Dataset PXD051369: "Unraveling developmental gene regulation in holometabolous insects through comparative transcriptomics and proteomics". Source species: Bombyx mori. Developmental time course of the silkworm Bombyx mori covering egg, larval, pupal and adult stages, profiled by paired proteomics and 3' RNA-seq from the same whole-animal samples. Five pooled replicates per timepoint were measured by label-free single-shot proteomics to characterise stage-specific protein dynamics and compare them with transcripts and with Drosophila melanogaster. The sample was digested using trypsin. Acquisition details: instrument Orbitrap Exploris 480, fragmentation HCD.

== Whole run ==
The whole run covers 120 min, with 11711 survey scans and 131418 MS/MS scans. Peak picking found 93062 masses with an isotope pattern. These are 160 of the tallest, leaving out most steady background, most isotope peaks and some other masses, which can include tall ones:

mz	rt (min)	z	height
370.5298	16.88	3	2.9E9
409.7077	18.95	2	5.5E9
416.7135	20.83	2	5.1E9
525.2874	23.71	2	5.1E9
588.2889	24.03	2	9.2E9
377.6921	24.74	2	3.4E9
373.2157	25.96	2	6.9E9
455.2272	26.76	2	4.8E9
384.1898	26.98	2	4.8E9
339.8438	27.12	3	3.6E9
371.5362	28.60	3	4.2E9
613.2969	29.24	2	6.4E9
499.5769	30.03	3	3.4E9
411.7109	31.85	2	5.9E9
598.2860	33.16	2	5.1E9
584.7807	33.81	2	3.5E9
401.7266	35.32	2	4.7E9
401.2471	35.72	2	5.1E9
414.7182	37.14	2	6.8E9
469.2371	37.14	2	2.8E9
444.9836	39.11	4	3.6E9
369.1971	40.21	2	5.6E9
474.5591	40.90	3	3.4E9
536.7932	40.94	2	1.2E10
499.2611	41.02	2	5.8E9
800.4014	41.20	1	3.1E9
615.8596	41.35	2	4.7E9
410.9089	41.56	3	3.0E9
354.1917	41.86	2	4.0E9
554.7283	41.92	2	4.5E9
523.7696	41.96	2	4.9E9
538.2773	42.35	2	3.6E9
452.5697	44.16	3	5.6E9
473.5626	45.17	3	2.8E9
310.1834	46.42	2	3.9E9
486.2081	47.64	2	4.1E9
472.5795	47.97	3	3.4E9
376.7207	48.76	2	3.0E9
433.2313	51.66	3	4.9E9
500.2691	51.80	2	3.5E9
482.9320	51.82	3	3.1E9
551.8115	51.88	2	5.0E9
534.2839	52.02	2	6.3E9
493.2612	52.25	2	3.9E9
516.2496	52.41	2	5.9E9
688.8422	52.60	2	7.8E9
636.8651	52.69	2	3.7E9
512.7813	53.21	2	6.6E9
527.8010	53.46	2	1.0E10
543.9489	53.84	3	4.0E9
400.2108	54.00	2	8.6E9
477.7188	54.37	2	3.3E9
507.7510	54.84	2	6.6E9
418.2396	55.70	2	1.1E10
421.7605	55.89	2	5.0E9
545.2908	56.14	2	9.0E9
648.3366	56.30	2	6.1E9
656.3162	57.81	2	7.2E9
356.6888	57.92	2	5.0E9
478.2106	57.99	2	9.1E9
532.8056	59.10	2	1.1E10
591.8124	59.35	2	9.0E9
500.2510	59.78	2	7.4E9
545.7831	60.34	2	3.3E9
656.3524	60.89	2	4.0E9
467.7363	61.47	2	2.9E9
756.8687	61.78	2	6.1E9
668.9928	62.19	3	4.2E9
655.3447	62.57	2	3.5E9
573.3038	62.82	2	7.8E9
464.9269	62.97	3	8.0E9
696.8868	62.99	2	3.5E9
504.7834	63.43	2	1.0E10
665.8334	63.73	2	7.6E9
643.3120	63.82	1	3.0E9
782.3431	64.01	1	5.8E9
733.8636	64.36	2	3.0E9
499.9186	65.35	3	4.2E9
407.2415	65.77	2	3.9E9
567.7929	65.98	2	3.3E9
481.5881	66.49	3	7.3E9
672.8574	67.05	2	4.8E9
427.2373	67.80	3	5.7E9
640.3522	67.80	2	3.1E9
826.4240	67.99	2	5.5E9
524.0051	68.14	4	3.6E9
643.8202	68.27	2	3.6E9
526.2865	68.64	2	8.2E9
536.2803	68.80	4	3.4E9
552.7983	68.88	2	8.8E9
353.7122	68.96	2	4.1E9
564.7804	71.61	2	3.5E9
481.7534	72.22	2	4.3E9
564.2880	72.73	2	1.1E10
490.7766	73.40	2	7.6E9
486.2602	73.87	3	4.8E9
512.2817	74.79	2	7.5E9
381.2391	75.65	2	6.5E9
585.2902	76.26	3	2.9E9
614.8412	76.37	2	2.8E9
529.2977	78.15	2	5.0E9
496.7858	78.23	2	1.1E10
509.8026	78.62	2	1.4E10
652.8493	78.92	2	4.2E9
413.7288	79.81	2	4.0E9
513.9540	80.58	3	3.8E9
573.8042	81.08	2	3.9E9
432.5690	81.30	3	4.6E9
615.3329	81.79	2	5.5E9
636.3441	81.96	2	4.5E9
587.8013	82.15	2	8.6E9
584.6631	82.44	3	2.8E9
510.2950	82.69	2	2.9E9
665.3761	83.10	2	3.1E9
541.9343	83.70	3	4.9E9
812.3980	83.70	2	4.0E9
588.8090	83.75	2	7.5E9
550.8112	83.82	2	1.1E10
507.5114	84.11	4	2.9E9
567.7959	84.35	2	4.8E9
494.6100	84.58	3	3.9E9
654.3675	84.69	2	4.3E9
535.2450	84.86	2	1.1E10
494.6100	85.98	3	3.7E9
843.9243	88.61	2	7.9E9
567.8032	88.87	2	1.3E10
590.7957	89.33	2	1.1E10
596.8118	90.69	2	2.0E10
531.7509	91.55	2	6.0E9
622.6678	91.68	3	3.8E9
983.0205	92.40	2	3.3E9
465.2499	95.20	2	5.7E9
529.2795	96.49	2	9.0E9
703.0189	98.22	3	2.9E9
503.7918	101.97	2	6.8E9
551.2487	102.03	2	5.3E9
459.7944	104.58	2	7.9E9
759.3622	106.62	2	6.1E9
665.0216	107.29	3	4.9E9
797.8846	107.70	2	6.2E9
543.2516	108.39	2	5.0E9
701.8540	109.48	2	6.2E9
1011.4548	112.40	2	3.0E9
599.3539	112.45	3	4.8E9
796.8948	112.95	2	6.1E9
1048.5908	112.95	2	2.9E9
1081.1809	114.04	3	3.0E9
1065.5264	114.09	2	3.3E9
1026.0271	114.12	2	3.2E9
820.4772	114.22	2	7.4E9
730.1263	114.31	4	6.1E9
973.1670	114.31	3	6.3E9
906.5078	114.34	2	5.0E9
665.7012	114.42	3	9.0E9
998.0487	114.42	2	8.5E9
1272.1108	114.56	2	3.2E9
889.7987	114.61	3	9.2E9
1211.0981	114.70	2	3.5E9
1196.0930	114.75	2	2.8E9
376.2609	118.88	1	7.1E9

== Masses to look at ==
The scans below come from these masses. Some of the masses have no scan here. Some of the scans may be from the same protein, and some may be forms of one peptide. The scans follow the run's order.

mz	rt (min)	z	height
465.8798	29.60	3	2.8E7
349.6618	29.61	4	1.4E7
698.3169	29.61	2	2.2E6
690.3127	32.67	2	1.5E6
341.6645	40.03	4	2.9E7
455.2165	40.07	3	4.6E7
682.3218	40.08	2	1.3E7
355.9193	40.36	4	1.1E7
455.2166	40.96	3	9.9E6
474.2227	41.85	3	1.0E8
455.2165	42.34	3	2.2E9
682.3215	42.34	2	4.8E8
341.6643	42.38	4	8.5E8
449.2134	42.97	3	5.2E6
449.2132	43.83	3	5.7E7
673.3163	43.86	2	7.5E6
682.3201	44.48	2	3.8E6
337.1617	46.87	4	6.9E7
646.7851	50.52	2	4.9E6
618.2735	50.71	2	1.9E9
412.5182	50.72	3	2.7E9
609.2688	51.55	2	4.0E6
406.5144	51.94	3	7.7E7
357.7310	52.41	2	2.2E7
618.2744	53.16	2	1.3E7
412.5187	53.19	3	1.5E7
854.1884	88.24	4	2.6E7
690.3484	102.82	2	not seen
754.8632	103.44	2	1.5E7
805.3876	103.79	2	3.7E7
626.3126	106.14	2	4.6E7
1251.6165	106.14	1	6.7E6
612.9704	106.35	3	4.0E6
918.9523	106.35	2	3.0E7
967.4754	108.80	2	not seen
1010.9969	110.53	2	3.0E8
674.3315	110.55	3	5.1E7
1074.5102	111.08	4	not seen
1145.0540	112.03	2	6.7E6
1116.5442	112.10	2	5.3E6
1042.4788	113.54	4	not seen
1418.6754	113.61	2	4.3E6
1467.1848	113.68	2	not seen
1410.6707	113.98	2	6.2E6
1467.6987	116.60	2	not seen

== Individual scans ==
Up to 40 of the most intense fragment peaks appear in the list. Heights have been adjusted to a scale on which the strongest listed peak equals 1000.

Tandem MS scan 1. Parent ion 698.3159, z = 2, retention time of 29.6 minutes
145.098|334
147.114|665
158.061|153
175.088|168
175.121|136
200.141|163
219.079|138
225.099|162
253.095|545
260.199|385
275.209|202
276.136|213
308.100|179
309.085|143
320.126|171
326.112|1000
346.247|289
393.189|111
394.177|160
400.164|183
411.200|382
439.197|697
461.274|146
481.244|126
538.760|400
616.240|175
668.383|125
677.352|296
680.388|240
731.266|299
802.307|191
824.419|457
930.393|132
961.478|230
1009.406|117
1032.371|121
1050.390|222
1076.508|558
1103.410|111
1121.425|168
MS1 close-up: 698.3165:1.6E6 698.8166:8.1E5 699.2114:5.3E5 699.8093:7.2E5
First choice: TW(+31.99)DHFTDDAKK
P(correct): 90%
Close rivals: none close
From: Egg-specific protein (693022, Q17219)
Ions assigned:
147.11 y1
1076.51 y9
253.10 internal-DH
824.42 y7
538.76 y9^2
677.35 y6
346.25 y3
961.48 y8
1050.39 b8
275.21 y2
400.16 internal-DHF
320.13 b2
1121.43 b9
200.14 internal-AK
225.10 internal-DH-28
461.27 y4
481.24 y8^2
1032.37 b8-18
1103.41 b9-18

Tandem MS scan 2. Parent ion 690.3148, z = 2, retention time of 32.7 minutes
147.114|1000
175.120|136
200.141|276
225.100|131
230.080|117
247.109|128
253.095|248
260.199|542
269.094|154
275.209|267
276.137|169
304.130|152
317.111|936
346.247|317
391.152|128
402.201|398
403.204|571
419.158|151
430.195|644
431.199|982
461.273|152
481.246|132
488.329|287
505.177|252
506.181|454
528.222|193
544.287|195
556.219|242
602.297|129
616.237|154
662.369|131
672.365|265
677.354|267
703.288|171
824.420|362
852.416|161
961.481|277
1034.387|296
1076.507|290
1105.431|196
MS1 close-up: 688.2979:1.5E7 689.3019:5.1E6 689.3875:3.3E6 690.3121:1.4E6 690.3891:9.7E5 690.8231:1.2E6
First choice: TW(+15.99)DHFTDDAKK
P(correct): 40%
Close rivals: none close
From: Egg-specific protein (693022, Q17219), if the peptide is right
Ions assigned:
147.11 y1
430.20 internal-DDAK
824.42 y7
346.25 y3
1034.39 b8
1076.51 y9
961.48 y8
677.35 y6
275.21 y2
556.22 b4
1105.43 b9
528.22 a4
703.29 b5
276.14 a2
304.13 b2
461.27 y4
419.16 b3
481.25 y8^2

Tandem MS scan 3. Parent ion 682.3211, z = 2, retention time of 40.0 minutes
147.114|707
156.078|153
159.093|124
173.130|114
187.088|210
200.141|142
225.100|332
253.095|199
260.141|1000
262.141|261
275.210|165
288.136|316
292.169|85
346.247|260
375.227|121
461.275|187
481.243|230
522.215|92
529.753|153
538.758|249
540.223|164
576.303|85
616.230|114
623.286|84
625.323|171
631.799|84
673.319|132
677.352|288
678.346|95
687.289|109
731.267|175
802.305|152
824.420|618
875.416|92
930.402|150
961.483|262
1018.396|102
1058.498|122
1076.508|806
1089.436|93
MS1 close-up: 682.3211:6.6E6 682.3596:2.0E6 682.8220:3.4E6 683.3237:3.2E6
Compared with scan 1, this peptide measures about 31.99 Da lighter. Shared peaks include that scan's y3, y4, y6, y7, y8, y8^2, y9 and y9^2. Moved by the same mass: that scan's b2 to 288.14, b8 to 1018.40, b9 to 1089.44.
First choice: TWDHFTDDAKK
P(correct): 99%
Close rivals: none close
From: Egg-specific protein (693022, Q17219)
Ions assigned:
260.14 a2
1076.51 y9
147.11 y1
824.42 y7
225.10 internal-DH-28
288.14 b2
677.35 y6
961.48 y8
346.25 y3
538.76 y9^2
481.24 y8^2
253.10 internal-DH
461.28 y4
275.21 y2
540.22 b4
529.75 y9-18^2
200.14 internal-AK
673.32 precursor-18^2
159.09 immonium W
1058.50 y9-18
687.29 b5
1018.40 b8
1089.44 b9
522.22 b4-18
576.30 y5
631.80 y10^2
623.29 y10-17^2

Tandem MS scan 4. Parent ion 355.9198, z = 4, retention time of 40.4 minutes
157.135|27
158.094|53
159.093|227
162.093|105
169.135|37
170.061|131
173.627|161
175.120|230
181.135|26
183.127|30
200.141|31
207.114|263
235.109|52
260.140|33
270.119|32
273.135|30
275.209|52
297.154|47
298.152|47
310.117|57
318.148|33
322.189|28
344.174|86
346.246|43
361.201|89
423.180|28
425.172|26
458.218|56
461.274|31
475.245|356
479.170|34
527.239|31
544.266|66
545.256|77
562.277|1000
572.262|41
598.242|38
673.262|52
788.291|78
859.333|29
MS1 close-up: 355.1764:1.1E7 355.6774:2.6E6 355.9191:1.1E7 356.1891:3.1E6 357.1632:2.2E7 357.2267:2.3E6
First choice: TWDH(+57.02)FTDDAKK
P(correct): 15%
Close rivals: (+57.02)-TWDHFTDDAKK, probability 15%
Positional isomers that this scan does not fully resolve.
From: Egg-specific protein (693022, Q17219), if the peptide is right
Ions assigned for the first candidate:
159.09 immonium W
173.63 y3^2
275.21 y2
346.25 y3
260.14 a2
461.27 y4
423.18 b6^2

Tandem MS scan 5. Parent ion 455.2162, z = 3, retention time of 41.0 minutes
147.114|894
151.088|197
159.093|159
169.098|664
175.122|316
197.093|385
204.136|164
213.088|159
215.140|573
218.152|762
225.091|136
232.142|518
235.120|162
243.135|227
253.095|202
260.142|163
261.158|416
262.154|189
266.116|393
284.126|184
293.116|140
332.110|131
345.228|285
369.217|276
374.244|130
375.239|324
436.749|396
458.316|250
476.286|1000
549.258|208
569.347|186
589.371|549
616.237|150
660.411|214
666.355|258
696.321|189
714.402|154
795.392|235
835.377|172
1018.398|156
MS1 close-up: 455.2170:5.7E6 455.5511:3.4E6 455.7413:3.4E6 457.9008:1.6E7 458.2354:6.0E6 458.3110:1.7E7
First choice: KTWDHFTDDAK
P(correct): 55%
Close rivals: none close
From: Egg-specific protein (693022, Q17219), if the peptide is right
Ions assigned:
147.11 y1
218.15 y2
549.26 y5
696.32 y6
159.09 immonium W

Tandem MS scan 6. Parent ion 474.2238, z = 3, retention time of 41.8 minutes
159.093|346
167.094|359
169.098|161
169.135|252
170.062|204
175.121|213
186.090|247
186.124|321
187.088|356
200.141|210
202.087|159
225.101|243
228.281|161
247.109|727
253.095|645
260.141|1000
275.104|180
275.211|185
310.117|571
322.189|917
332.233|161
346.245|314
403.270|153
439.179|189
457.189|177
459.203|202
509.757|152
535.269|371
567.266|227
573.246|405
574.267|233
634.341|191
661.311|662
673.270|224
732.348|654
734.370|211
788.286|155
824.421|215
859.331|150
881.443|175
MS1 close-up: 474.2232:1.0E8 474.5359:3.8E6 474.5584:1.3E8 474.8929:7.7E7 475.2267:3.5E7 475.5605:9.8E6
Against scan 3, this peptide measures about 57.02 Da heavier. Moved by the same mass, divided by the ion's charge: scan 3's y2 to 332.23, y3 to 403.27, y6 to 734.37, y7 to 881.44, y8^2 to 509.76.
First choice: TWDHFTDDAK(+57.02)K
P(correct): 50%
Close rivals: TWDHFTDDAKK(+57.02), probability 15%; TWDHFTD(+57.02)DAKK, probability 5%
Positional isomers that this scan does not fully resolve.
From: Egg-specific protein (693022, Q17219), if the peptide is right
Ions assigned for the first candidate:
260.14 a2
159.09 immonium W
567.27 y9^2
734.37 y6
881.44 y7
332.23 y2
403.27 y3
509.76 y8^2

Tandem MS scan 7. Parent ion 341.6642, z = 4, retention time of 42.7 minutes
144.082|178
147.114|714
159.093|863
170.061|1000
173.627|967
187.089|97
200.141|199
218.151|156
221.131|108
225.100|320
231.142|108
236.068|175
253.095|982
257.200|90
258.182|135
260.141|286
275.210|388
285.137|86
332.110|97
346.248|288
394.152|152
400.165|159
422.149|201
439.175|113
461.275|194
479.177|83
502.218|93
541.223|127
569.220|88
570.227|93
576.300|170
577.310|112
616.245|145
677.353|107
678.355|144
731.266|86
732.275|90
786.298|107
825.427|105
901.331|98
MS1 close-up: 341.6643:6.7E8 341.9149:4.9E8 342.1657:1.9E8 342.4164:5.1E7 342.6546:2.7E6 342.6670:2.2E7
The same neutral mass as scan 3, in a different charge state, but 3 min later. The peaks in common include that scan's y1, y2, y3, y4, y5 and y6.
First choice: TWDHFTDDAKK
P(correct): 98%
Close rivals: none close
From: Egg-specific protein (693022, Q17219)
Ions assigned:
253.10 internal-DH
173.63 y3^2
159.09 immonium W
147.11 y1
275.21 y2
225.10 internal-DH-28
346.25 y3
260.14 a2
200.14 internal-AK
461.28 y4
576.30 y5
400.17 internal-DHF
258.18 y2-17
439.18 internal-WDH
231.14 y4^2
677.35 y6
332.11 internal-TDD
257.20 y2-18
285.14 internal-HF

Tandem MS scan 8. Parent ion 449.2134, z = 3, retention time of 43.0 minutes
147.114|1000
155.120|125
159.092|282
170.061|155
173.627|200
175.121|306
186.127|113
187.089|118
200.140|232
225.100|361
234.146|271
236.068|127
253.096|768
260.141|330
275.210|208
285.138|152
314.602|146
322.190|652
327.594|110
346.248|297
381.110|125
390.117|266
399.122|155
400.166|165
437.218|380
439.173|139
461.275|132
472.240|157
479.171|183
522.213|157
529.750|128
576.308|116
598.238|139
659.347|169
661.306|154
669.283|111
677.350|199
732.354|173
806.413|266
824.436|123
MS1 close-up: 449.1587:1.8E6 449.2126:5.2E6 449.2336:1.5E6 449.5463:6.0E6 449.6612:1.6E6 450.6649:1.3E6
Compared with scan 3, this peptide measures about 18.01 Da lighter. The peaks in common include that scan's y1, y2, y3, y4 and y5. Shifted by that mass, divided by the ion's charge: that scan's y6 to 659.35, y7 to 806.41, y8^2 to 472.24, y9^2 to 529.75.
First choice: TWDHFT(-18.01)DDAKK
P(correct): 60%
Close rivals: TWD(-18.01)HFTDDAKK, probability 10%
Positional isomers that this scan does not fully resolve.
From: Egg-specific protein (693022, Q17219), if the peptide is right
Ions assigned for the first candidate:
147.11 y1
260.14 a2
346.25 y3
159.09 immonium W
806.41 y7
275.21 y2
173.63 y3^2
659.35 y6
400.17 internal-DHF
472.24 y8^2
522.21 b4-18
439.17 internal-WDH
461.28 y4
529.75 y9^2
576.31 y5
669.28 b5-18

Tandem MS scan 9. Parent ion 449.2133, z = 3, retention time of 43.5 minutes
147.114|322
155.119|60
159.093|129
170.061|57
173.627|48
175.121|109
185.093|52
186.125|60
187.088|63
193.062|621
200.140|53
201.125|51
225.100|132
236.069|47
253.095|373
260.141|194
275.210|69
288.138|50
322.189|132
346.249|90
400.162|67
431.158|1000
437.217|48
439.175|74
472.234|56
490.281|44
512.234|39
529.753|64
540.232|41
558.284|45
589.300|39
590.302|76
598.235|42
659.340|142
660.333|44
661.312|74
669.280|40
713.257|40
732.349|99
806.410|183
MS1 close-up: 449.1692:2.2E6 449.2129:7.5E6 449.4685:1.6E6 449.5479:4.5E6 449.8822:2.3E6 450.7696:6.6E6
First choice: TWDHFTD(-18.01)DAKK
P(correct): 40%
Close rivals: TWDHFTDD(-18.01)AKK, probability 40%; TWDHFT(-18.01)DDAKK, probability 10%
Positional isomers that this scan does not fully resolve.
From: Egg-specific protein (693022, Q17219)
Ions assigned for the first candidate:
147.11 y1
260.14 a2
806.41 y7
659.34 y6
159.09 immonium W
346.25 y3
439.18 internal-WDH
275.21 y2
400.16 internal-DHF
529.75 y9^2
472.23 y8^2
288.14 b2
173.63 y3^2
669.28 b5-18

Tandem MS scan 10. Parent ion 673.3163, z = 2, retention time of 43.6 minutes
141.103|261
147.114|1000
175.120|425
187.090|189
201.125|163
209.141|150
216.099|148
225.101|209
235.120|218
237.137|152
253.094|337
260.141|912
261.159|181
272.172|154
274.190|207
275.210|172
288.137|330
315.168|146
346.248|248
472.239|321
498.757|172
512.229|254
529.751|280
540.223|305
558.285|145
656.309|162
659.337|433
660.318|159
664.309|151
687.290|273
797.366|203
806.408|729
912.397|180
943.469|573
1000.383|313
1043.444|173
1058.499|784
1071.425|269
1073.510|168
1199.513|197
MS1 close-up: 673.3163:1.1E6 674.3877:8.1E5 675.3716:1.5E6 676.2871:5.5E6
First choice: TWDHFTD(-18.01)DAKK
P(correct): 40%
Close rivals: TWDHFTDD(-18.01)AKK, probability 40%; TWDHFT(-18.01)DDAKK, probability 10%
Positional isomers that this scan does not fully resolve.
From: Egg-specific protein (693022, Q17219)
Ions assigned for the first candidate:
147.11 y1
260.14 a2
1058.50 y9
806.41 y7
943.47 y8
659.34 y6
253.09 internal-DH
288.14 b2
472.24 y8^2
1000.38 b8
540.22 b4
529.75 y9^2
687.29 b5
1071.43 b9
512.23 a4
346.25 y3
225.10 internal-DH-28
1199.51 b10
275.21 y2
664.31 precursor-18^2
315.17 internal-DAK
558.29 y5

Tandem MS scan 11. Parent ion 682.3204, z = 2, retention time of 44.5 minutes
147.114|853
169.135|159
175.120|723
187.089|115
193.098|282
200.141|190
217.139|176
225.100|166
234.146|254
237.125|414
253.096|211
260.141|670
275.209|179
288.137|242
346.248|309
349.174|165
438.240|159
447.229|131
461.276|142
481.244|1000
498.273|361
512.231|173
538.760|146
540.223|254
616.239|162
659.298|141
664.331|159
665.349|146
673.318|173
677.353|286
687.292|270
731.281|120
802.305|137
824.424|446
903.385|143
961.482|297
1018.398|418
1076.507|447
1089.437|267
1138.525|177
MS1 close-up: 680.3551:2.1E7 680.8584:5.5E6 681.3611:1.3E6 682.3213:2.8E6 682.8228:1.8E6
The same precursor as scan 3, but 4 min later. The peaks in common include that scan's y3, y4, y6, y7, y8, y8^2, y9 and y9^2.
First choice: TWDHFTDDAKK
P(correct): 99%
Close rivals: none close
From: Egg-specific protein (693022, Q17219)
Ions assigned:
481.24 y8^2
147.11 y1
260.14 a2
1076.51 y9
824.42 y7
1018.40 b8
346.25 y3
961.48 y8
677.35 y6
687.29 b5
1089.44 b9
540.22 b4
288.14 b2
253.10 internal-DH
200.14 internal-AK
275.21 y2
512.23 a4
673.32 precursor-18^2
225.10 internal-DH-28
538.76 y9^2
461.28 y4
659.30 a5

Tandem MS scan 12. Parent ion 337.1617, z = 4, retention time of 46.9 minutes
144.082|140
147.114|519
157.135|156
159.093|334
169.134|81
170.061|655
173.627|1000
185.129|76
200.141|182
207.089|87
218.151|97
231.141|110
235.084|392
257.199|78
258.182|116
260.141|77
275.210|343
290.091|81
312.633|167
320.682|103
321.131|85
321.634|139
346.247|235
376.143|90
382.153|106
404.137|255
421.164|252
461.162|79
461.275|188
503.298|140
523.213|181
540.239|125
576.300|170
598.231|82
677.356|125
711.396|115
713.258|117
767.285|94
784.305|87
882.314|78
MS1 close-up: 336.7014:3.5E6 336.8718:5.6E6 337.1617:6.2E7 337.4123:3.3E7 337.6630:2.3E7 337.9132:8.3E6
First choice: TWD(-18.01)HFTDDAKK
P(correct): 50%
Close rivals: T(-18.01)WDHFTDDAKK, probability 35%
Positional isomers that this scan does not fully resolve.
From: Egg-specific protein (693022, Q17219)
Ions assigned for the first candidate:
173.63 y3^2
147.11 y1
235.08 internal-D(-18.01)H
275.21 y2
159.09 immonium W
421.16 internal-WD(-18.01)H
346.25 y3
461.28 y4
200.14 internal-AK
576.30 y5
677.36 y6
258.18 y2-17
231.14 y4^2
382.15 internal-D(-18.01)HF
207.09 internal-D(-18.01)H-28
257.20 y2-18
260.14 a2

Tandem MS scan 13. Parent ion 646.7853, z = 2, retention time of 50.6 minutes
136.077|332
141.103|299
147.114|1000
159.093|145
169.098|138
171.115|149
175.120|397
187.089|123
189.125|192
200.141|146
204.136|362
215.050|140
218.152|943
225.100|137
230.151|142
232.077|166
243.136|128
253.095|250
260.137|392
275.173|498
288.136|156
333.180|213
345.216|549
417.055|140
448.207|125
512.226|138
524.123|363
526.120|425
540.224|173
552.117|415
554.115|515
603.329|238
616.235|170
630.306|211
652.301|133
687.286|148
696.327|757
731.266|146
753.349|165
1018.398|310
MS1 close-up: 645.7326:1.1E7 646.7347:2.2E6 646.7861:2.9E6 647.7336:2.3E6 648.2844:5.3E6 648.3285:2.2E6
First choice: no reliable match

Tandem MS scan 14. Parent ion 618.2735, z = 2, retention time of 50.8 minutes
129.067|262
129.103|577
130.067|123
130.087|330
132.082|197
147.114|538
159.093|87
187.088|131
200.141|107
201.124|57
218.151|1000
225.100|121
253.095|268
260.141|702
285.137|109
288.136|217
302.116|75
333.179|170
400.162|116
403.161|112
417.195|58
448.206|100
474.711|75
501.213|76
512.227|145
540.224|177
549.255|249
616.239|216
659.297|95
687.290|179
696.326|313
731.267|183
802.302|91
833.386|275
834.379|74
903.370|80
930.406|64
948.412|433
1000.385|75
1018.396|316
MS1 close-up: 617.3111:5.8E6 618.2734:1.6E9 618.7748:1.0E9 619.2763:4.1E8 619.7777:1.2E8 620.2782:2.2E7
Compared with scan 11, this peptide measures about 128.09 Da lighter. Recurring here: scan 11's b2, b4, b5, b8 and y1. Shifted by that mass: scan 11's y3 to 218.15 (y2 here), y4 to 333.18 (y3 here), y6 to 549.26 (y5 here), y7 to 696.33 (y6 here), y8 to 833.39 (y7 here).
First choice: TWDHFTDDAK
P(correct): 99%
Close rivals: none close
From: Egg-specific protein (693022, Q17219)
Ions assigned:
218.15 y2
260.14 a2
129.10 y1-18
147.11 y1
948.41 y8
130.09 y1-17
1018.40 b8
696.33 y6
833.39 y7
253.10 internal-DH
549.26 y5
288.14 b2
687.29 b5
540.22 b4
333.18 y3
512.23 a4
225.10 internal-DH-28
400.16 internal-DHF
403.16 b3
285.14 internal-HF
200.14 y2-18
448.21 y4
659.30 a5
159.09 immonium W
903.37 b7
501.21 internal-DHFT
474.71 y8^2
1000.39 b8-18
302.12 internal-WD
930.41 y8-18
417.20 y7^2
201.12 y2-17

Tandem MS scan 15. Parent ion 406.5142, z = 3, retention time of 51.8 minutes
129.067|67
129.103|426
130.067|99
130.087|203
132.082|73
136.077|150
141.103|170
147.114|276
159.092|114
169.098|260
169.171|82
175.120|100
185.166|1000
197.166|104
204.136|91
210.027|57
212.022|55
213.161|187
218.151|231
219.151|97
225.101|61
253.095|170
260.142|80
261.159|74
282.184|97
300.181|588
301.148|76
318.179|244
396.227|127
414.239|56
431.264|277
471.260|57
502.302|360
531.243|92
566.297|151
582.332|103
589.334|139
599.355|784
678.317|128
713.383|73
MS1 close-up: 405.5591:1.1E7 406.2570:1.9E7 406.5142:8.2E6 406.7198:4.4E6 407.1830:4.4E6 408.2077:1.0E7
First choice: TWDHFTD(-18.01)DAK
P(correct): 15%
Close rivals: TWDHFTDD(-18.01)AK, probability 15%; TWDHFT(-18.01)DDAK, probability 10%
Positional isomers that this scan does not fully resolve.
From: Egg-specific protein (693022, Q17219), if the peptide is right
Ions assigned for the first candidate:
129.10 y1-18
147.11 y1
218.15 y2
130.09 y1-17
678.32 y6
159.09 immonium W
531.24 y5
260.14 a2

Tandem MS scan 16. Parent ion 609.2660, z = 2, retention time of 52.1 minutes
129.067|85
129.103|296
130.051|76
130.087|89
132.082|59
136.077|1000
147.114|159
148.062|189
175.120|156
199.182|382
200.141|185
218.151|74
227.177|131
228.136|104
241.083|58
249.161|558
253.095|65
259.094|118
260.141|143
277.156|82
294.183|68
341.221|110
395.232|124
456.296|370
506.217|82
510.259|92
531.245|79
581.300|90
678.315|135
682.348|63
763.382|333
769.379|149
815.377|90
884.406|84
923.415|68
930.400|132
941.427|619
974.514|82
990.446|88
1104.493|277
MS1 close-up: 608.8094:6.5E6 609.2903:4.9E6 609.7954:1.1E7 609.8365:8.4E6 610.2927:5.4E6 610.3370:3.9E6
First choice: TWDHFTD(-18.01)DAK
P(correct): 15%
Close rivals: TWDHFT(-18.01)DDAK, probability 10%; TWDHFTDD(-18.01)AK, probability 10%
Positional isomers that this scan does not fully resolve.
From: Egg-specific protein (693022, Q17219), if the peptide is right
Ions assigned for the first candidate:
129.10 y1-18
200.14 y2-18
147.11 y1
260.14 a2
678.32 y6
930.40 y8
815.38 y7
130.09 y1-17
531.25 y5
218.15 y2

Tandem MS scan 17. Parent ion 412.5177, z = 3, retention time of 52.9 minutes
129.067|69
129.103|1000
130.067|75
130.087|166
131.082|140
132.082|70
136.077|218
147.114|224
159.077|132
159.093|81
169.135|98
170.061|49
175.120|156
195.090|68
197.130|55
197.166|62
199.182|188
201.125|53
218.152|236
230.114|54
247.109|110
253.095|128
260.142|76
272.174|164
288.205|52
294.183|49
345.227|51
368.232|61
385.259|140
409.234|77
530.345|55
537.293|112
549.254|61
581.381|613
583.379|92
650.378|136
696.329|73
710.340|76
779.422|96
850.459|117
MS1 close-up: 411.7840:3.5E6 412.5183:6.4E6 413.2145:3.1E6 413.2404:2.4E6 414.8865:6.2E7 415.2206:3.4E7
The same neutral mass as scan 14, at another charge, but 2 min later. Shared peaks include that scan's y1, y2, y5 and y6.
First choice: TWDHFTDDAK
P(correct): 90%
Close rivals: none close
From: Egg-specific protein (693022, Q17219)
Ions assigned:
129.10 y1-18
218.15 y2
147.11 y1
130.09 y1-17
159.09 immonium W
260.14 a2
696.33 y6
549.25 y5
201.13 y2-17

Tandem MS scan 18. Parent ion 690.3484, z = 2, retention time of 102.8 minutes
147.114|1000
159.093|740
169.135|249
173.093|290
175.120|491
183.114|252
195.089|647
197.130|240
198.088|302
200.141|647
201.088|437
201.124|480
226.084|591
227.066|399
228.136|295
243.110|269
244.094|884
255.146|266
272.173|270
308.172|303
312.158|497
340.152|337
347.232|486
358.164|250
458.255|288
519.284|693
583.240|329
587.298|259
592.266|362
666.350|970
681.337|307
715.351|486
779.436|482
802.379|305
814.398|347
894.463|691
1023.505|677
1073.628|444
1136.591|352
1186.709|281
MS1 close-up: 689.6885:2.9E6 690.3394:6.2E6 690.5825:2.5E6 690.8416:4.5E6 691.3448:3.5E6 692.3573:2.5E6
First choice: QDIEDIFGDSLK
P(correct): 90%
Close rivals: none close
From: Egg-specific protein (693022, Q17219)
Ions assigned:
147.11 y1
666.35 y6
244.09 b2
519.28 y5
894.46 y8
1023.51 y9
226.08 b2-18
347.23 y3
779.44 y7
201.12 internal-SL
227.07 b2-17
1136.59 y10
340.15 b3-17
583.24 b5-18
681.34 precursor-18^2
183.11 internal-SL-18
358.16 internal-DIE

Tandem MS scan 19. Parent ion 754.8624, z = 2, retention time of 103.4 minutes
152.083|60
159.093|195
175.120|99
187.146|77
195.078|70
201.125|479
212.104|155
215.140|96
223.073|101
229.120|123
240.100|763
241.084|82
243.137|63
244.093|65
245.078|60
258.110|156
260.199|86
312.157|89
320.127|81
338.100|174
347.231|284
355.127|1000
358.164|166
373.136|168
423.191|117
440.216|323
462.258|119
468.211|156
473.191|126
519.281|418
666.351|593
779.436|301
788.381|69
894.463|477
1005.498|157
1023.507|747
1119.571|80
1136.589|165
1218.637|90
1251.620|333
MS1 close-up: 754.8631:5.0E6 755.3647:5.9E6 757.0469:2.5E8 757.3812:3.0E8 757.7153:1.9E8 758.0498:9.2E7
Compared with scan 18, the neutral mass is about 129.03 Da heavier. Shared peaks include scan 18's y3, y5, y6, y7, y8, y9 and y10.
First choice: EQDIEDIFGDSLK
P(correct): 99%
Close rivals: none close
From: Egg-specific protein (693022, Q17219)
Ions assigned:
355.13 b3-18
240.10 b2-18
1023.51 y9
666.35 y6
201.13 internal-SL
894.46 y8
519.28 y5
1251.62 y11
779.44 y7
347.23 y3
373.14 b3
358.16 internal-DIE
1136.59 y10
1005.50 y9-18
258.11 b2
468.21 b4-18
473.19 internal-DIED
229.12 internal-DI
462.26 y4
215.14 internal-IE-28
260.20 y2
241.08 b2-17
320.13 internal-FGD
1119.57 y10-17
244.09 internal-QD
243.14 internal-IE
245.08 internal-ED

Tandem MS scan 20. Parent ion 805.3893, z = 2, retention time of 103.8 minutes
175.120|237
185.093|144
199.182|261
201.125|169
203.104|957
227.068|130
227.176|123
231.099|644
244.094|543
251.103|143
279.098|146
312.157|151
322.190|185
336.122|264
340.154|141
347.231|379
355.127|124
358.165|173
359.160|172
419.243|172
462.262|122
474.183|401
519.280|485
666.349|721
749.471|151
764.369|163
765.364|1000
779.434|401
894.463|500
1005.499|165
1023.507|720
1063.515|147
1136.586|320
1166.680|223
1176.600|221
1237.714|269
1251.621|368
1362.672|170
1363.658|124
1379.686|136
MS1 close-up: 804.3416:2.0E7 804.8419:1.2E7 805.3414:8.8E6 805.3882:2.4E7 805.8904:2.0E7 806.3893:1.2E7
Against scan 19, this peptide measures about 101.05 Da heavier. Shared peaks include scan 19's y4, y5, y6, y7, y8, y9, y10 and y11. Shifted by that mass: that scan's b2 to 359.16 (b3 here), b3 to 474.18 (b4 here).
First choice: TEQDIEDIFGDSLK
P(correct): 99%
Close rivals: none close
From: Egg-specific protein (693022, Q17219)
Ions assigned:
203.10 a2
666.35 y6
1023.51 y9
231.10 b2
244.09 internal-QD
894.46 y8
519.28 y5
474.18 b4
779.43 y7
347.23 y3
1251.62 y11
1136.59 y10
358.17 internal-DIE
359.16 b3
201.13 internal-SL
1005.50 y9-18
340.15 internal-DIE-18
1379.69 y12
462.26 y4

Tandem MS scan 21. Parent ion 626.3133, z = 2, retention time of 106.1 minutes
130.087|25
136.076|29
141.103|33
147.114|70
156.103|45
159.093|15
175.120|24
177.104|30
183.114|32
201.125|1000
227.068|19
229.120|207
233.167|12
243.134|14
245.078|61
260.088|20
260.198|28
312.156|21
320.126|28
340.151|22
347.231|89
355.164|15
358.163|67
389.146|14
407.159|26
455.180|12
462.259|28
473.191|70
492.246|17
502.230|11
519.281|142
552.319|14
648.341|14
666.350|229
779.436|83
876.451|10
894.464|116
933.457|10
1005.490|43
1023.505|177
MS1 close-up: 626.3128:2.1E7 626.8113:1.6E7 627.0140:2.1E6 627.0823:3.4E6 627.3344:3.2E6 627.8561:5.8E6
Against scan 18, the neutral mass is about 128.07 Da lighter. Shared peaks include that scan's y1, y3, y5, y6, y7, y8 and y9.
First choice: DIEDIFGDSLK
P(correct): 99%
Close rivals: none close
From: Egg-specific protein (693022, Q17219)
Ions assigned:
201.13 a2
666.35 y6
229.12 b2
1023.51 y9
519.28 y5
894.46 y8
347.23 y3
779.44 y7
473.19 b4
147.11 y1
358.16 b3
245.08 internal-ED
1005.49 y9-18
462.26 y4
320.13 internal-FGD
260.20 y2
407.16 internal-FGDS
130.09 y1-17
340.15 b3-18
260.09 internal-GDS
227.07 internal-ED-18
648.34 y6-18
243.13 internal-IE
455.18 b4-18
876.45 y8-18

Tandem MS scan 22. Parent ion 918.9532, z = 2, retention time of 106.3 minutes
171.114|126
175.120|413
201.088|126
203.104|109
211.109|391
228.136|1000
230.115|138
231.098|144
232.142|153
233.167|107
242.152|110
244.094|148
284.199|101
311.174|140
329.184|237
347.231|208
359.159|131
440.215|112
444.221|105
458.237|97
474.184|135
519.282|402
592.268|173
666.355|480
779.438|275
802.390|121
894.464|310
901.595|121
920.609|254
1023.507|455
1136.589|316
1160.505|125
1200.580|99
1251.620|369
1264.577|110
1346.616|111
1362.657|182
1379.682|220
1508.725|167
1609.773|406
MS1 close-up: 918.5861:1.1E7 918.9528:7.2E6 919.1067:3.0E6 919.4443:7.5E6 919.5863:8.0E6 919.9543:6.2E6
Compared with scan 20, the neutral mass is about 227.13 Da heavier. Shared peaks include that scan's y5, y6, y7, y8, y9, y10, y11 and y12.
First choice: VQTEQDIEDIFGDSLK
P(correct): 99%
Close rivals: none close
From: Egg-specific protein (693022, Q17219)
Ions assigned:
228.14 b2
666.36 y6
1023.51 y9
1609.77 y14
519.28 y5
211.11 b2-17
1251.62 y11
1136.59 y10
894.46 y8
779.44 y7
329.18 b3
1379.68 y12
347.23 y3
1362.66 y12-17
1508.73 y13
244.09 internal-QD
231.10 internal-TE
311.17 b3-18
230.12 internal-QT
474.18 internal-TEQD
359.16 internal-QTE
440.22 b4-18
203.10 internal-TE-28

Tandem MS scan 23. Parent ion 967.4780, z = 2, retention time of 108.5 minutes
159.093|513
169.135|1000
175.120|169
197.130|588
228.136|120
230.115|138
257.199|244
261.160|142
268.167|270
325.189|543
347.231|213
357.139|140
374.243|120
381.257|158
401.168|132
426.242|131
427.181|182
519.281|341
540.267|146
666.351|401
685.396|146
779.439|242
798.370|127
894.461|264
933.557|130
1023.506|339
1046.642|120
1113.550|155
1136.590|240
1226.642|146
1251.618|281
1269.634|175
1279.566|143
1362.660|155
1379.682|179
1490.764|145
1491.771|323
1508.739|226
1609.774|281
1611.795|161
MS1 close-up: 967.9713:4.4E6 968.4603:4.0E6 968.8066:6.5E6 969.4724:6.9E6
Compared with scan 22, this peptide measures about 97.05 Da heavier. Shared peaks include scan 22's y7, y8, y9, y10, y11, y12, y13 and y14. Moved by the same mass: that scan's b2 to 325.19 (b3 here), b3 to 426.24 (b4 here).
First choice: PVQTEQDIEDIFGDSLK
P(correct): 99%
Close rivals: none close
From: Egg-specific protein (693022, Q17219)
Ions assigned:
169.14 a2
197.13 b2
325.19 b3
666.35 y6
519.28 y5
1023.51 y9
1251.62 y11
1609.77 y14
894.46 y8
779.44 y7
1136.59 y10
1508.74 y13
347.23 y3
1379.68 y12
1362.66 y12-17
261.16 internal-IF
230.12 internal-QT
426.24 b4
798.37 b7
228.14 internal-VQ

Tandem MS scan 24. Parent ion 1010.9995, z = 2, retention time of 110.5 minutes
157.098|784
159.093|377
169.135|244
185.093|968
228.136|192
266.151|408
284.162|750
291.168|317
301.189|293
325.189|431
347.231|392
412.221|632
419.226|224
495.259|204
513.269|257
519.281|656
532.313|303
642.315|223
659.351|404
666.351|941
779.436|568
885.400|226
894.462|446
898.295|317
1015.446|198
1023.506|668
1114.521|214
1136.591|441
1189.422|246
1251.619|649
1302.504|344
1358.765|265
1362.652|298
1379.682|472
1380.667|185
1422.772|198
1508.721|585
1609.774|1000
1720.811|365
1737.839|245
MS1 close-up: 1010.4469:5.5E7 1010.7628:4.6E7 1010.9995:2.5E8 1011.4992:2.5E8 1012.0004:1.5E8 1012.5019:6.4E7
Compared with scan 23, this peptide measures about 87.04 Da heavier. The peaks in common include that scan's y7, y8, y9, y10, y11, y12, y13 and y14. Moved by the same mass: that scan's b3 to 412.22 (b4 here), b7 to 885.40 (b8 here).
First choice: SPVQTEQDIEDIFGDSLK
P(correct): 99%
Close rivals: none close
From: Egg-specific protein (693022, Q17219)
Ions assigned:
1609.77 y14
185.09 b2
666.35 y6
157.10 a2
284.16 b3
1023.51 y9
519.28 y5
1251.62 y11
412.22 b4
1508.72 y13
779.44 y7
1379.68 y12
894.46 y8
1136.59 y10
325.19 internal-PVQ
266.15 b3-18
347.23 y3
1720.81 y15-17
1362.65 y12-17
513.27 b5
1737.84 y15
885.40 b8
642.32 b6
495.26 b5-18
228.14 internal-VQ

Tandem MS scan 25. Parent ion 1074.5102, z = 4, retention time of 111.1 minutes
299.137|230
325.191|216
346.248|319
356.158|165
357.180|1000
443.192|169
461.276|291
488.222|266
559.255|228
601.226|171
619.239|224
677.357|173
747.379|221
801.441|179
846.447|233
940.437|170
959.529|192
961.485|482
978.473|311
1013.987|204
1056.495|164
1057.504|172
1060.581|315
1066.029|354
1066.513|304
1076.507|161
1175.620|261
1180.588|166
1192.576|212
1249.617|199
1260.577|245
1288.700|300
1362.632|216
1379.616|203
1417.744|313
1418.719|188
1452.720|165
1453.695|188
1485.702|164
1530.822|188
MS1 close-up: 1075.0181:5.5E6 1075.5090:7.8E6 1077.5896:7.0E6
First choice: NIEMASGPNSPVQTEQDIEDIFGDSLKTW(+15.99)DHFTDDAKK
P(correct): 40%
Close rivals: none close
From: Egg-specific protein (693022, Q17219), if the peptide is right
Ions assigned:
357.18 b3
961.49 y8
346.25 y3
1066.51 y27^3
461.28 y4
488.22 b4
1260.58 y10-18
299.14 internal-PNS
559.26 b5
325.19 internal-PVQ
1192.58 y20^2
1013.99 y17^2
1379.62 y11
677.36 y6
356.16 internal-SGPN
1485.70 y25^2
1076.51 y9

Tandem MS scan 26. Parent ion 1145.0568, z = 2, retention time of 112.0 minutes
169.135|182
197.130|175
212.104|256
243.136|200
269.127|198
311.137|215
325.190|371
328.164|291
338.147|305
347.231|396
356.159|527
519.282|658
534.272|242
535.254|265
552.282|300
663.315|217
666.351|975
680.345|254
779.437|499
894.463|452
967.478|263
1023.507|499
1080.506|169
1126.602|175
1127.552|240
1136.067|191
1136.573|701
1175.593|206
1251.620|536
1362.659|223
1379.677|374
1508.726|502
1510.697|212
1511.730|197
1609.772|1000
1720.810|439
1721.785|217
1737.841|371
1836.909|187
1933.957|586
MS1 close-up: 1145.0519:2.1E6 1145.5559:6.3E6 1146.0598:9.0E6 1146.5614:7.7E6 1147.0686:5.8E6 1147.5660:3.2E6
Compared with scan 24, this peptide measures about 268.11 Da heavier. The peaks in common include scan 24's y7, y8, y9, y11, y12, y13, y14 and y15. Moved by the same mass: scan 24's b3 to 552.28 (b6 here), b4 to 680.35 (b7 here).
First choice: GPNSPVQTEQDIEDIFGDSLK
P(correct): 99%
Close rivals: none close
From: Egg-specific protein (693022, Q17219)
Ions assigned:
1609.77 y14
666.35 y6
519.28 y5
1933.96 y17
1251.62 y11
356.16 b4
1508.73 y13
779.44 y7
1023.51 y9
894.46 y8
1720.81 y15-17
347.23 y3
1379.68 y12
325.19 internal-PVQ
1737.84 y15
338.15 b4-18
552.28 b6
328.16 a4
535.25 b6-17
967.48 y17^2
212.10 internal-PN
680.35 b7
534.27 b6-18
1362.66 y12-17
663.32 b7-17
243.14 internal-IE
269.13 b3
1836.91 y16
169.14 internal-PV-28
197.13 internal-PV

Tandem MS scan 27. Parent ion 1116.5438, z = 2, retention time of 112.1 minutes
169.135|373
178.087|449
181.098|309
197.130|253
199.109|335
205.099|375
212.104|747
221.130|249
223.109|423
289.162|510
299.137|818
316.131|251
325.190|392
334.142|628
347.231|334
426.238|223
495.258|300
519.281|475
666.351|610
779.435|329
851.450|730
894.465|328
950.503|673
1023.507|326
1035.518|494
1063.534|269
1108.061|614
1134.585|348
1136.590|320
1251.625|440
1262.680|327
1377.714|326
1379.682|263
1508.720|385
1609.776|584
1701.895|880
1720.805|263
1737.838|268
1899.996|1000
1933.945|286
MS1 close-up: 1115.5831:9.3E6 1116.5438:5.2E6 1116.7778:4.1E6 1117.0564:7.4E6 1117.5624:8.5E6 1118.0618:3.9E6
Against scan 26, the neutral mass is about 57.03 Da lighter. Recurring here: scan 26's y8, y9, y11, y12, y13, y14, y15 and y17. Shifted by that mass: that scan's b3 to 212.10 (b2 here), b4 to 299.14 (b3 here), b6 to 495.26 (b5 here).
First choice: PNSPVQTEQDIEDIFGDSLK
P(correct): 98%
Close rivals: none close
From: Egg-specific protein (693022, Q17219)
Ions assigned:
299.14 b3
212.10 b2
666.35 y6
1609.78 y14
519.28 y5
1251.63 y11
325.19 internal-PVQ
1508.72 y13
205.10 internal-FG
169.14 internal-PV-28
347.23 y3
779.44 y7
894.47 y8
1023.51 y9
1136.59 y10
495.26 b5
1933.95 y17
1737.84 y15
1720.81 y15-17
1379.68 y12
197.13 internal-PV
426.24 internal-PVQT

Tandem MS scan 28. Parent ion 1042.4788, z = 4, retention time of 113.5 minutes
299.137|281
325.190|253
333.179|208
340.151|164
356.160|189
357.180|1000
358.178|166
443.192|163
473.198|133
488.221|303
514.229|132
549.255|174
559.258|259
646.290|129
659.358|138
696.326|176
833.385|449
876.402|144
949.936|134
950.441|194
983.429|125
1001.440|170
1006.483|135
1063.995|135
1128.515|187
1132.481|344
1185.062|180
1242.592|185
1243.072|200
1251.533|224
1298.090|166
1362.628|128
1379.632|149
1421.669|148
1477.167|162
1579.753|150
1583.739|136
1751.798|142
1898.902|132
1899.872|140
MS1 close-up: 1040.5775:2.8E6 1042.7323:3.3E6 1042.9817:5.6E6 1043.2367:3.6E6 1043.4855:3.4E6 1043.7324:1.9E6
Compared with scan 14, the neutral mass is about 2931.35 Da heavier. Recurring here: that scan's y3, y5, y6 and y7.
First choice: NIEMASGPNSPVQTEQDIEDIFGDSLKTW(+15.99)DHFTDDAK
P(correct): 70%
Close rivals: none close
From: Egg-specific protein (693022, Q17219), if the peptide is right
Ions assigned:
357.18 b3
833.39 y7
1132.48 y9-18
488.22 b4
299.14 internal-PNS
559.26 b5
325.19 internal-PVQ
1251.53 y10
333.18 y3
950.44 y16^2 M+1
356.16 internal-SGPN
1128.52 y19^2
1185.06 y20^2
696.33 y6
549.26 y5
1001.44 b10
1298.09 y22-17^2
340.15 b3-17
1477.17 y25-17^2
1579.75 y13
1379.63 y11
876.40 y15^2
1751.80 y15
1583.74 y27^2
1006.48 y17^2
1064.00 y18^2
949.94 y16^2
646.29 b6
983.43 b10-18

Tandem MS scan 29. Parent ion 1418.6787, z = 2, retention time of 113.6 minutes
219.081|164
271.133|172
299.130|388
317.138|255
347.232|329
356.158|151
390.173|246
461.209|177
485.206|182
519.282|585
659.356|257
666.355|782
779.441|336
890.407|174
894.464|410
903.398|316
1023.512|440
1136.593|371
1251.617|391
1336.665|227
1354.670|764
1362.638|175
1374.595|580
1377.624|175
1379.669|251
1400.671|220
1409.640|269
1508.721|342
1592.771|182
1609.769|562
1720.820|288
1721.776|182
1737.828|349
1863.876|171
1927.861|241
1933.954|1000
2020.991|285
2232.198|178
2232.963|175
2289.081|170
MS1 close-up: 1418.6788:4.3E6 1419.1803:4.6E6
Against scan 26, this peptide measures about 547.24 Da heavier. Recurring here: that scan's y8, y9, y11, y12, y13, y14, y15 and y17. Moved by the same mass: scan 26's b4 to 903.40 (b9 here).
First choice: IEM(+15.99)ASGPNSPVQTEQDIEDIFGDSLK
P(correct): 99%
Close rivals: none close
From: Egg-specific protein (693022, Q17219)
Ions assigned:
1933.95 y17
666.36 y6
519.28 y5
1609.77 y14
1023.51 y9
894.46 y8
1251.62 y11
1136.59 y10
1737.83 y15
1508.72 y13
779.44 y7
347.23 y3
903.40 b9
1720.82 y15-17
2020.99 y18
1379.67 y12
390.17 b3
461.21 b4
1362.64 y12-17
2289.08 y21
219.08 internal-M(+15.99)A
356.16 internal-SGPN

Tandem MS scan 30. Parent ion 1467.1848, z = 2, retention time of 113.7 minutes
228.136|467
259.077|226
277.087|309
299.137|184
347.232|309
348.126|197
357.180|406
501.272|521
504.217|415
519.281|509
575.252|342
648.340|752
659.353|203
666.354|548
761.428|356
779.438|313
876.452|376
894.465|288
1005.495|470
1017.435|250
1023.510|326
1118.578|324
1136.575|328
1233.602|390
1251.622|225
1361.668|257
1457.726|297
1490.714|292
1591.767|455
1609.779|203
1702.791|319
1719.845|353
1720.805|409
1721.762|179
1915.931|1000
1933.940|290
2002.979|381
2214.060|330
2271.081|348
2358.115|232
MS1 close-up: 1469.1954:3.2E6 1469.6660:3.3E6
Relative to scan 29, this peptide measures about 97.01 Da heavier. The peaks in common include that scan's y3, y5, y6, y7, y8, y9, y11 and y14.
First choice: NIEM(+15.99)ASGPNSPVQ(-17.03)TEQDIEDIFGDSLK
P(correct): 70%
Close rivals: none close
From: Egg-specific protein (693022, Q17219), if the peptide is right
Ions assigned:
648.34 y6-18
666.35 y6
501.27 y5-18
519.28 y5
1005.50 y9-18
228.14 b2
1591.77 y14-18
504.22 b4
1720.81 y15
357.18 b3
1233.60 y11-18
876.45 y8-18
761.43 y7-18
575.25 b5
1023.51 y9
1118.58 y10-18
1702.79 y15-18
779.44 y7
277.09 internal-EM(+15.99)
347.23 y3
1490.71 y13-18
894.47 y8
1361.67 y12-18
1017.44 b10
259.08 internal-EM(+15.99)-18
1251.62 y11
1609.78 y14
348.13 internal-EM(+15.99)A
299.14 internal-PNS

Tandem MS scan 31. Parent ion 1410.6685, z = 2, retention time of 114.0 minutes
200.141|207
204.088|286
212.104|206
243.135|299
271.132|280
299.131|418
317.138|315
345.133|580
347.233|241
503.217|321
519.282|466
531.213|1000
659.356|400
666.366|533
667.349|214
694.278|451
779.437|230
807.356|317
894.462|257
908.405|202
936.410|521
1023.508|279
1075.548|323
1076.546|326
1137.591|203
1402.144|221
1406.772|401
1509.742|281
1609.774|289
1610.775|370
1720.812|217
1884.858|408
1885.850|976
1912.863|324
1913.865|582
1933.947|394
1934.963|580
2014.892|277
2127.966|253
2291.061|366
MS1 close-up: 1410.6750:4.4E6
Compared with scan 29, the neutral mass is about 16.02 Da lighter. Recurring here: that scan's y3, y5, y7, y8, y9, y14 and y17.
First choice: IEMASGPNSPVQTEQDIEDIFGDSLK
P(correct): 90%
Close rivals: none close
From: Egg-specific protein (693022, Q17219)
Ions assigned:
1934.96 y17 M+1
519.28 y5
1933.95 y17
1610.78 y14 M+1
243.14 b2
1609.77 y14
1023.51 y9
894.46 y8
347.23 y3
779.44 y7
1720.81 y15-17

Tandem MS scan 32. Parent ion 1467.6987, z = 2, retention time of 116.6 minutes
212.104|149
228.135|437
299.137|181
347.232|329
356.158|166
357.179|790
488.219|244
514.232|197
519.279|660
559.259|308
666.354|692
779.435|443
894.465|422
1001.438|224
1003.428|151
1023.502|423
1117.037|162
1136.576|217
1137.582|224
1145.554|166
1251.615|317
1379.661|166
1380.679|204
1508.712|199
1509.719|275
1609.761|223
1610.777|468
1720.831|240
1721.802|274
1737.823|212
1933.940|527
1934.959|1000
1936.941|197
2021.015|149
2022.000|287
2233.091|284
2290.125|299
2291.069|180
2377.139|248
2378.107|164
Relative to scan 31, this peptide measures about 114.06 Da heavier. Shared peaks include scan 31's y3, y5, y7, y8, y9, y14 and y17.
First choice: NIEMASGPNSPVQTEQDIEDIFGDSLK
P(correct): 99%
Close rivals: none close
From: Egg-specific protein (693022, Q17219)
Ions assigned:
1934.96 y17 M+1
357.18 b3
666.35 y6
519.28 y5
1933.94 y17
779.44 y7
228.14 b2
1023.50 y9
894.47 y8
347.23 y3
1251.62 y11
559.26 b5
1509.72 y13 M+1
488.22 b4
1001.44 b10
1137.58 y10 M+1
1609.76 y14
1136.58 y10
1737.82 y15
1508.71 y13
299.14 internal-PNS
1379.66 y12
356.16 internal-SGPN
212.10 internal-PN

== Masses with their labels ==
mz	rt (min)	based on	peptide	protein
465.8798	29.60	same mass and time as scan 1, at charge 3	TW(+31.99)DHFTDDAKK	Egg-specific protein (Q17219)
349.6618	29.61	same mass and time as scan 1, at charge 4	TW(+31.99)DHFTDDAKK	Egg-specific protein (Q17219)
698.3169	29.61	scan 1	TW(+31.99)DHFTDDAKK	Egg-specific protein (Q17219)
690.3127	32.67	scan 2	TW(+15.99)DHFTDDAKK (only a guess)	Egg-specific protein (Q17219), if the peptide is right
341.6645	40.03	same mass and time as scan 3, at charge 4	TWDHFTDDAKK	Egg-specific protein (Q17219)
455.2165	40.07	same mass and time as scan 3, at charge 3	TWDHFTDDAKK	Egg-specific protein (Q17219)
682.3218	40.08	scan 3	TWDHFTDDAKK	Egg-specific protein (Q17219)
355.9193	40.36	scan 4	TWDH(+57.02)FTDDAKK (only a guess)	Egg-specific protein (Q17219), if the peptide is right
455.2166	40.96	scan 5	KTWDHFTDDAK (uncertain)	Egg-specific protein (Q17219), if the peptide is right
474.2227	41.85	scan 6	TWDHFTDDAK(+57.02)K (uncertain)	Egg-specific protein (Q17219), if the peptide is right
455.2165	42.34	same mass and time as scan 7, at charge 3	TWDHFTDDAKK	Egg-specific protein (Q17219)
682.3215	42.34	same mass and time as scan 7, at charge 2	TWDHFTDDAKK	Egg-specific protein (Q17219)
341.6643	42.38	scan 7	TWDHFTDDAKK	Egg-specific protein (Q17219)
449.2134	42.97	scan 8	TWDHFT(-18.01)DDAKK (uncertain)	Egg-specific protein (Q17219), if the peptide is right
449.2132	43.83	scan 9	TWDHFTD(-18.01)DAKK (site uncertain)	Egg-specific protein (Q17219)
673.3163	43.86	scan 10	TWDHFTD(-18.01)DAKK (site uncertain)	Egg-specific protein (Q17219)
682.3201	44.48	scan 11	TWDHFTDDAKK	Egg-specific protein (Q17219)
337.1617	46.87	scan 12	TWD(-18.01)HFTDDAKK (site uncertain)	Egg-specific protein (Q17219)
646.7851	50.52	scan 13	unknown	-
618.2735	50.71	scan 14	TWDHFTDDAK	Egg-specific protein (Q17219)
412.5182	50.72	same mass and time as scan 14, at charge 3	TWDHFTDDAK	Egg-specific protein (Q17219)
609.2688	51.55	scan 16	TWDHFTD(-18.01)DAK (only a guess)	Egg-specific protein (Q17219), if the peptide is right
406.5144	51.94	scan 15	TWDHFTD(-18.01)DAK (only a guess)	Egg-specific protein (Q17219), if the peptide is right
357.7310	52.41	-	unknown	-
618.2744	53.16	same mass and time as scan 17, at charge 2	TWDHFTDDAK	Egg-specific protein (Q17219)
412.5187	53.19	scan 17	TWDHFTDDAK	Egg-specific protein (Q17219)
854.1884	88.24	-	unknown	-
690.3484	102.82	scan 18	QDIEDIFGDSLK	Egg-specific protein (Q17219)
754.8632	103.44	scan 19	EQDIEDIFGDSLK	Egg-specific protein (Q17219)
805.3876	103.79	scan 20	TEQDIEDIFGDSLK	Egg-specific protein (Q17219)
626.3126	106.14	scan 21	DIEDIFGDSLK	Egg-specific protein (Q17219)
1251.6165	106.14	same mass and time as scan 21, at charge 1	DIEDIFGDSLK	Egg-specific protein (Q17219)
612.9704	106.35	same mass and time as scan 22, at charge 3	VQTEQDIEDIFGDSLK	Egg-specific protein (Q17219)
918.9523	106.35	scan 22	VQTEQDIEDIFGDSLK	Egg-specific protein (Q17219)
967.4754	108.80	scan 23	PVQTEQDIEDIFGDSLK	Egg-specific protein (Q17219)
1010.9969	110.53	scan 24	SPVQTEQDIEDIFGDSLK	Egg-specific protein (Q17219)
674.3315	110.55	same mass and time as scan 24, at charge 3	SPVQTEQDIEDIFGDSLK	Egg-specific protein (Q17219)
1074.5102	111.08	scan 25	NIEMASGPNSPVQTEQDIEDIFGDSLKTW(+15.99)DHFTDDAKK (only a guess)	Egg-specific protein (Q17219), if the peptide is right
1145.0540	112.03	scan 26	GPNSPVQTEQDIEDIFGDSLK	Egg-specific protein (Q17219)
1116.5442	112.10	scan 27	PNSPVQTEQDIEDIFGDSLK	Egg-specific protein (Q17219)
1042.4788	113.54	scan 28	NIEMASGPNSPVQTEQDIEDIFGDSLKTW(+15.99)DHFTDDAK (uncertain)	Egg-specific protein (Q17219), if the peptide is right
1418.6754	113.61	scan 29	IEM(+15.99)ASGPNSPVQTEQDIEDIFGDSLK	Egg-specific protein (Q17219)
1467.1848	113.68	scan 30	NIEM(+15.99)ASGPNSPVQ(-17.03)TEQDIEDIFGDSLK (uncertain)	Egg-specific protein (Q17219), if the peptide is right
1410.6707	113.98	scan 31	IEMASGPNSPVQTEQDIEDIFGDSLK	Egg-specific protein (Q17219)
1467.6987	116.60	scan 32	NIEMASGPNSPVQTEQDIEDIFGDSLK	Egg-specific protein (Q17219)

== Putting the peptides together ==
- Scans 1, 3, 7, 9, 10, 11, 12, 14, 17, 18, 19, 20, 21, 22, 23, 24, 26, 27, 29, 31 and 32: 13 peptides of Egg-specific protein (693022, Q17219). These scans cover residues 133-170 of its 559 residues. Scans 2, 4, 5, 6, 8, 15, 16, 25, 28 and 30 may belong here too.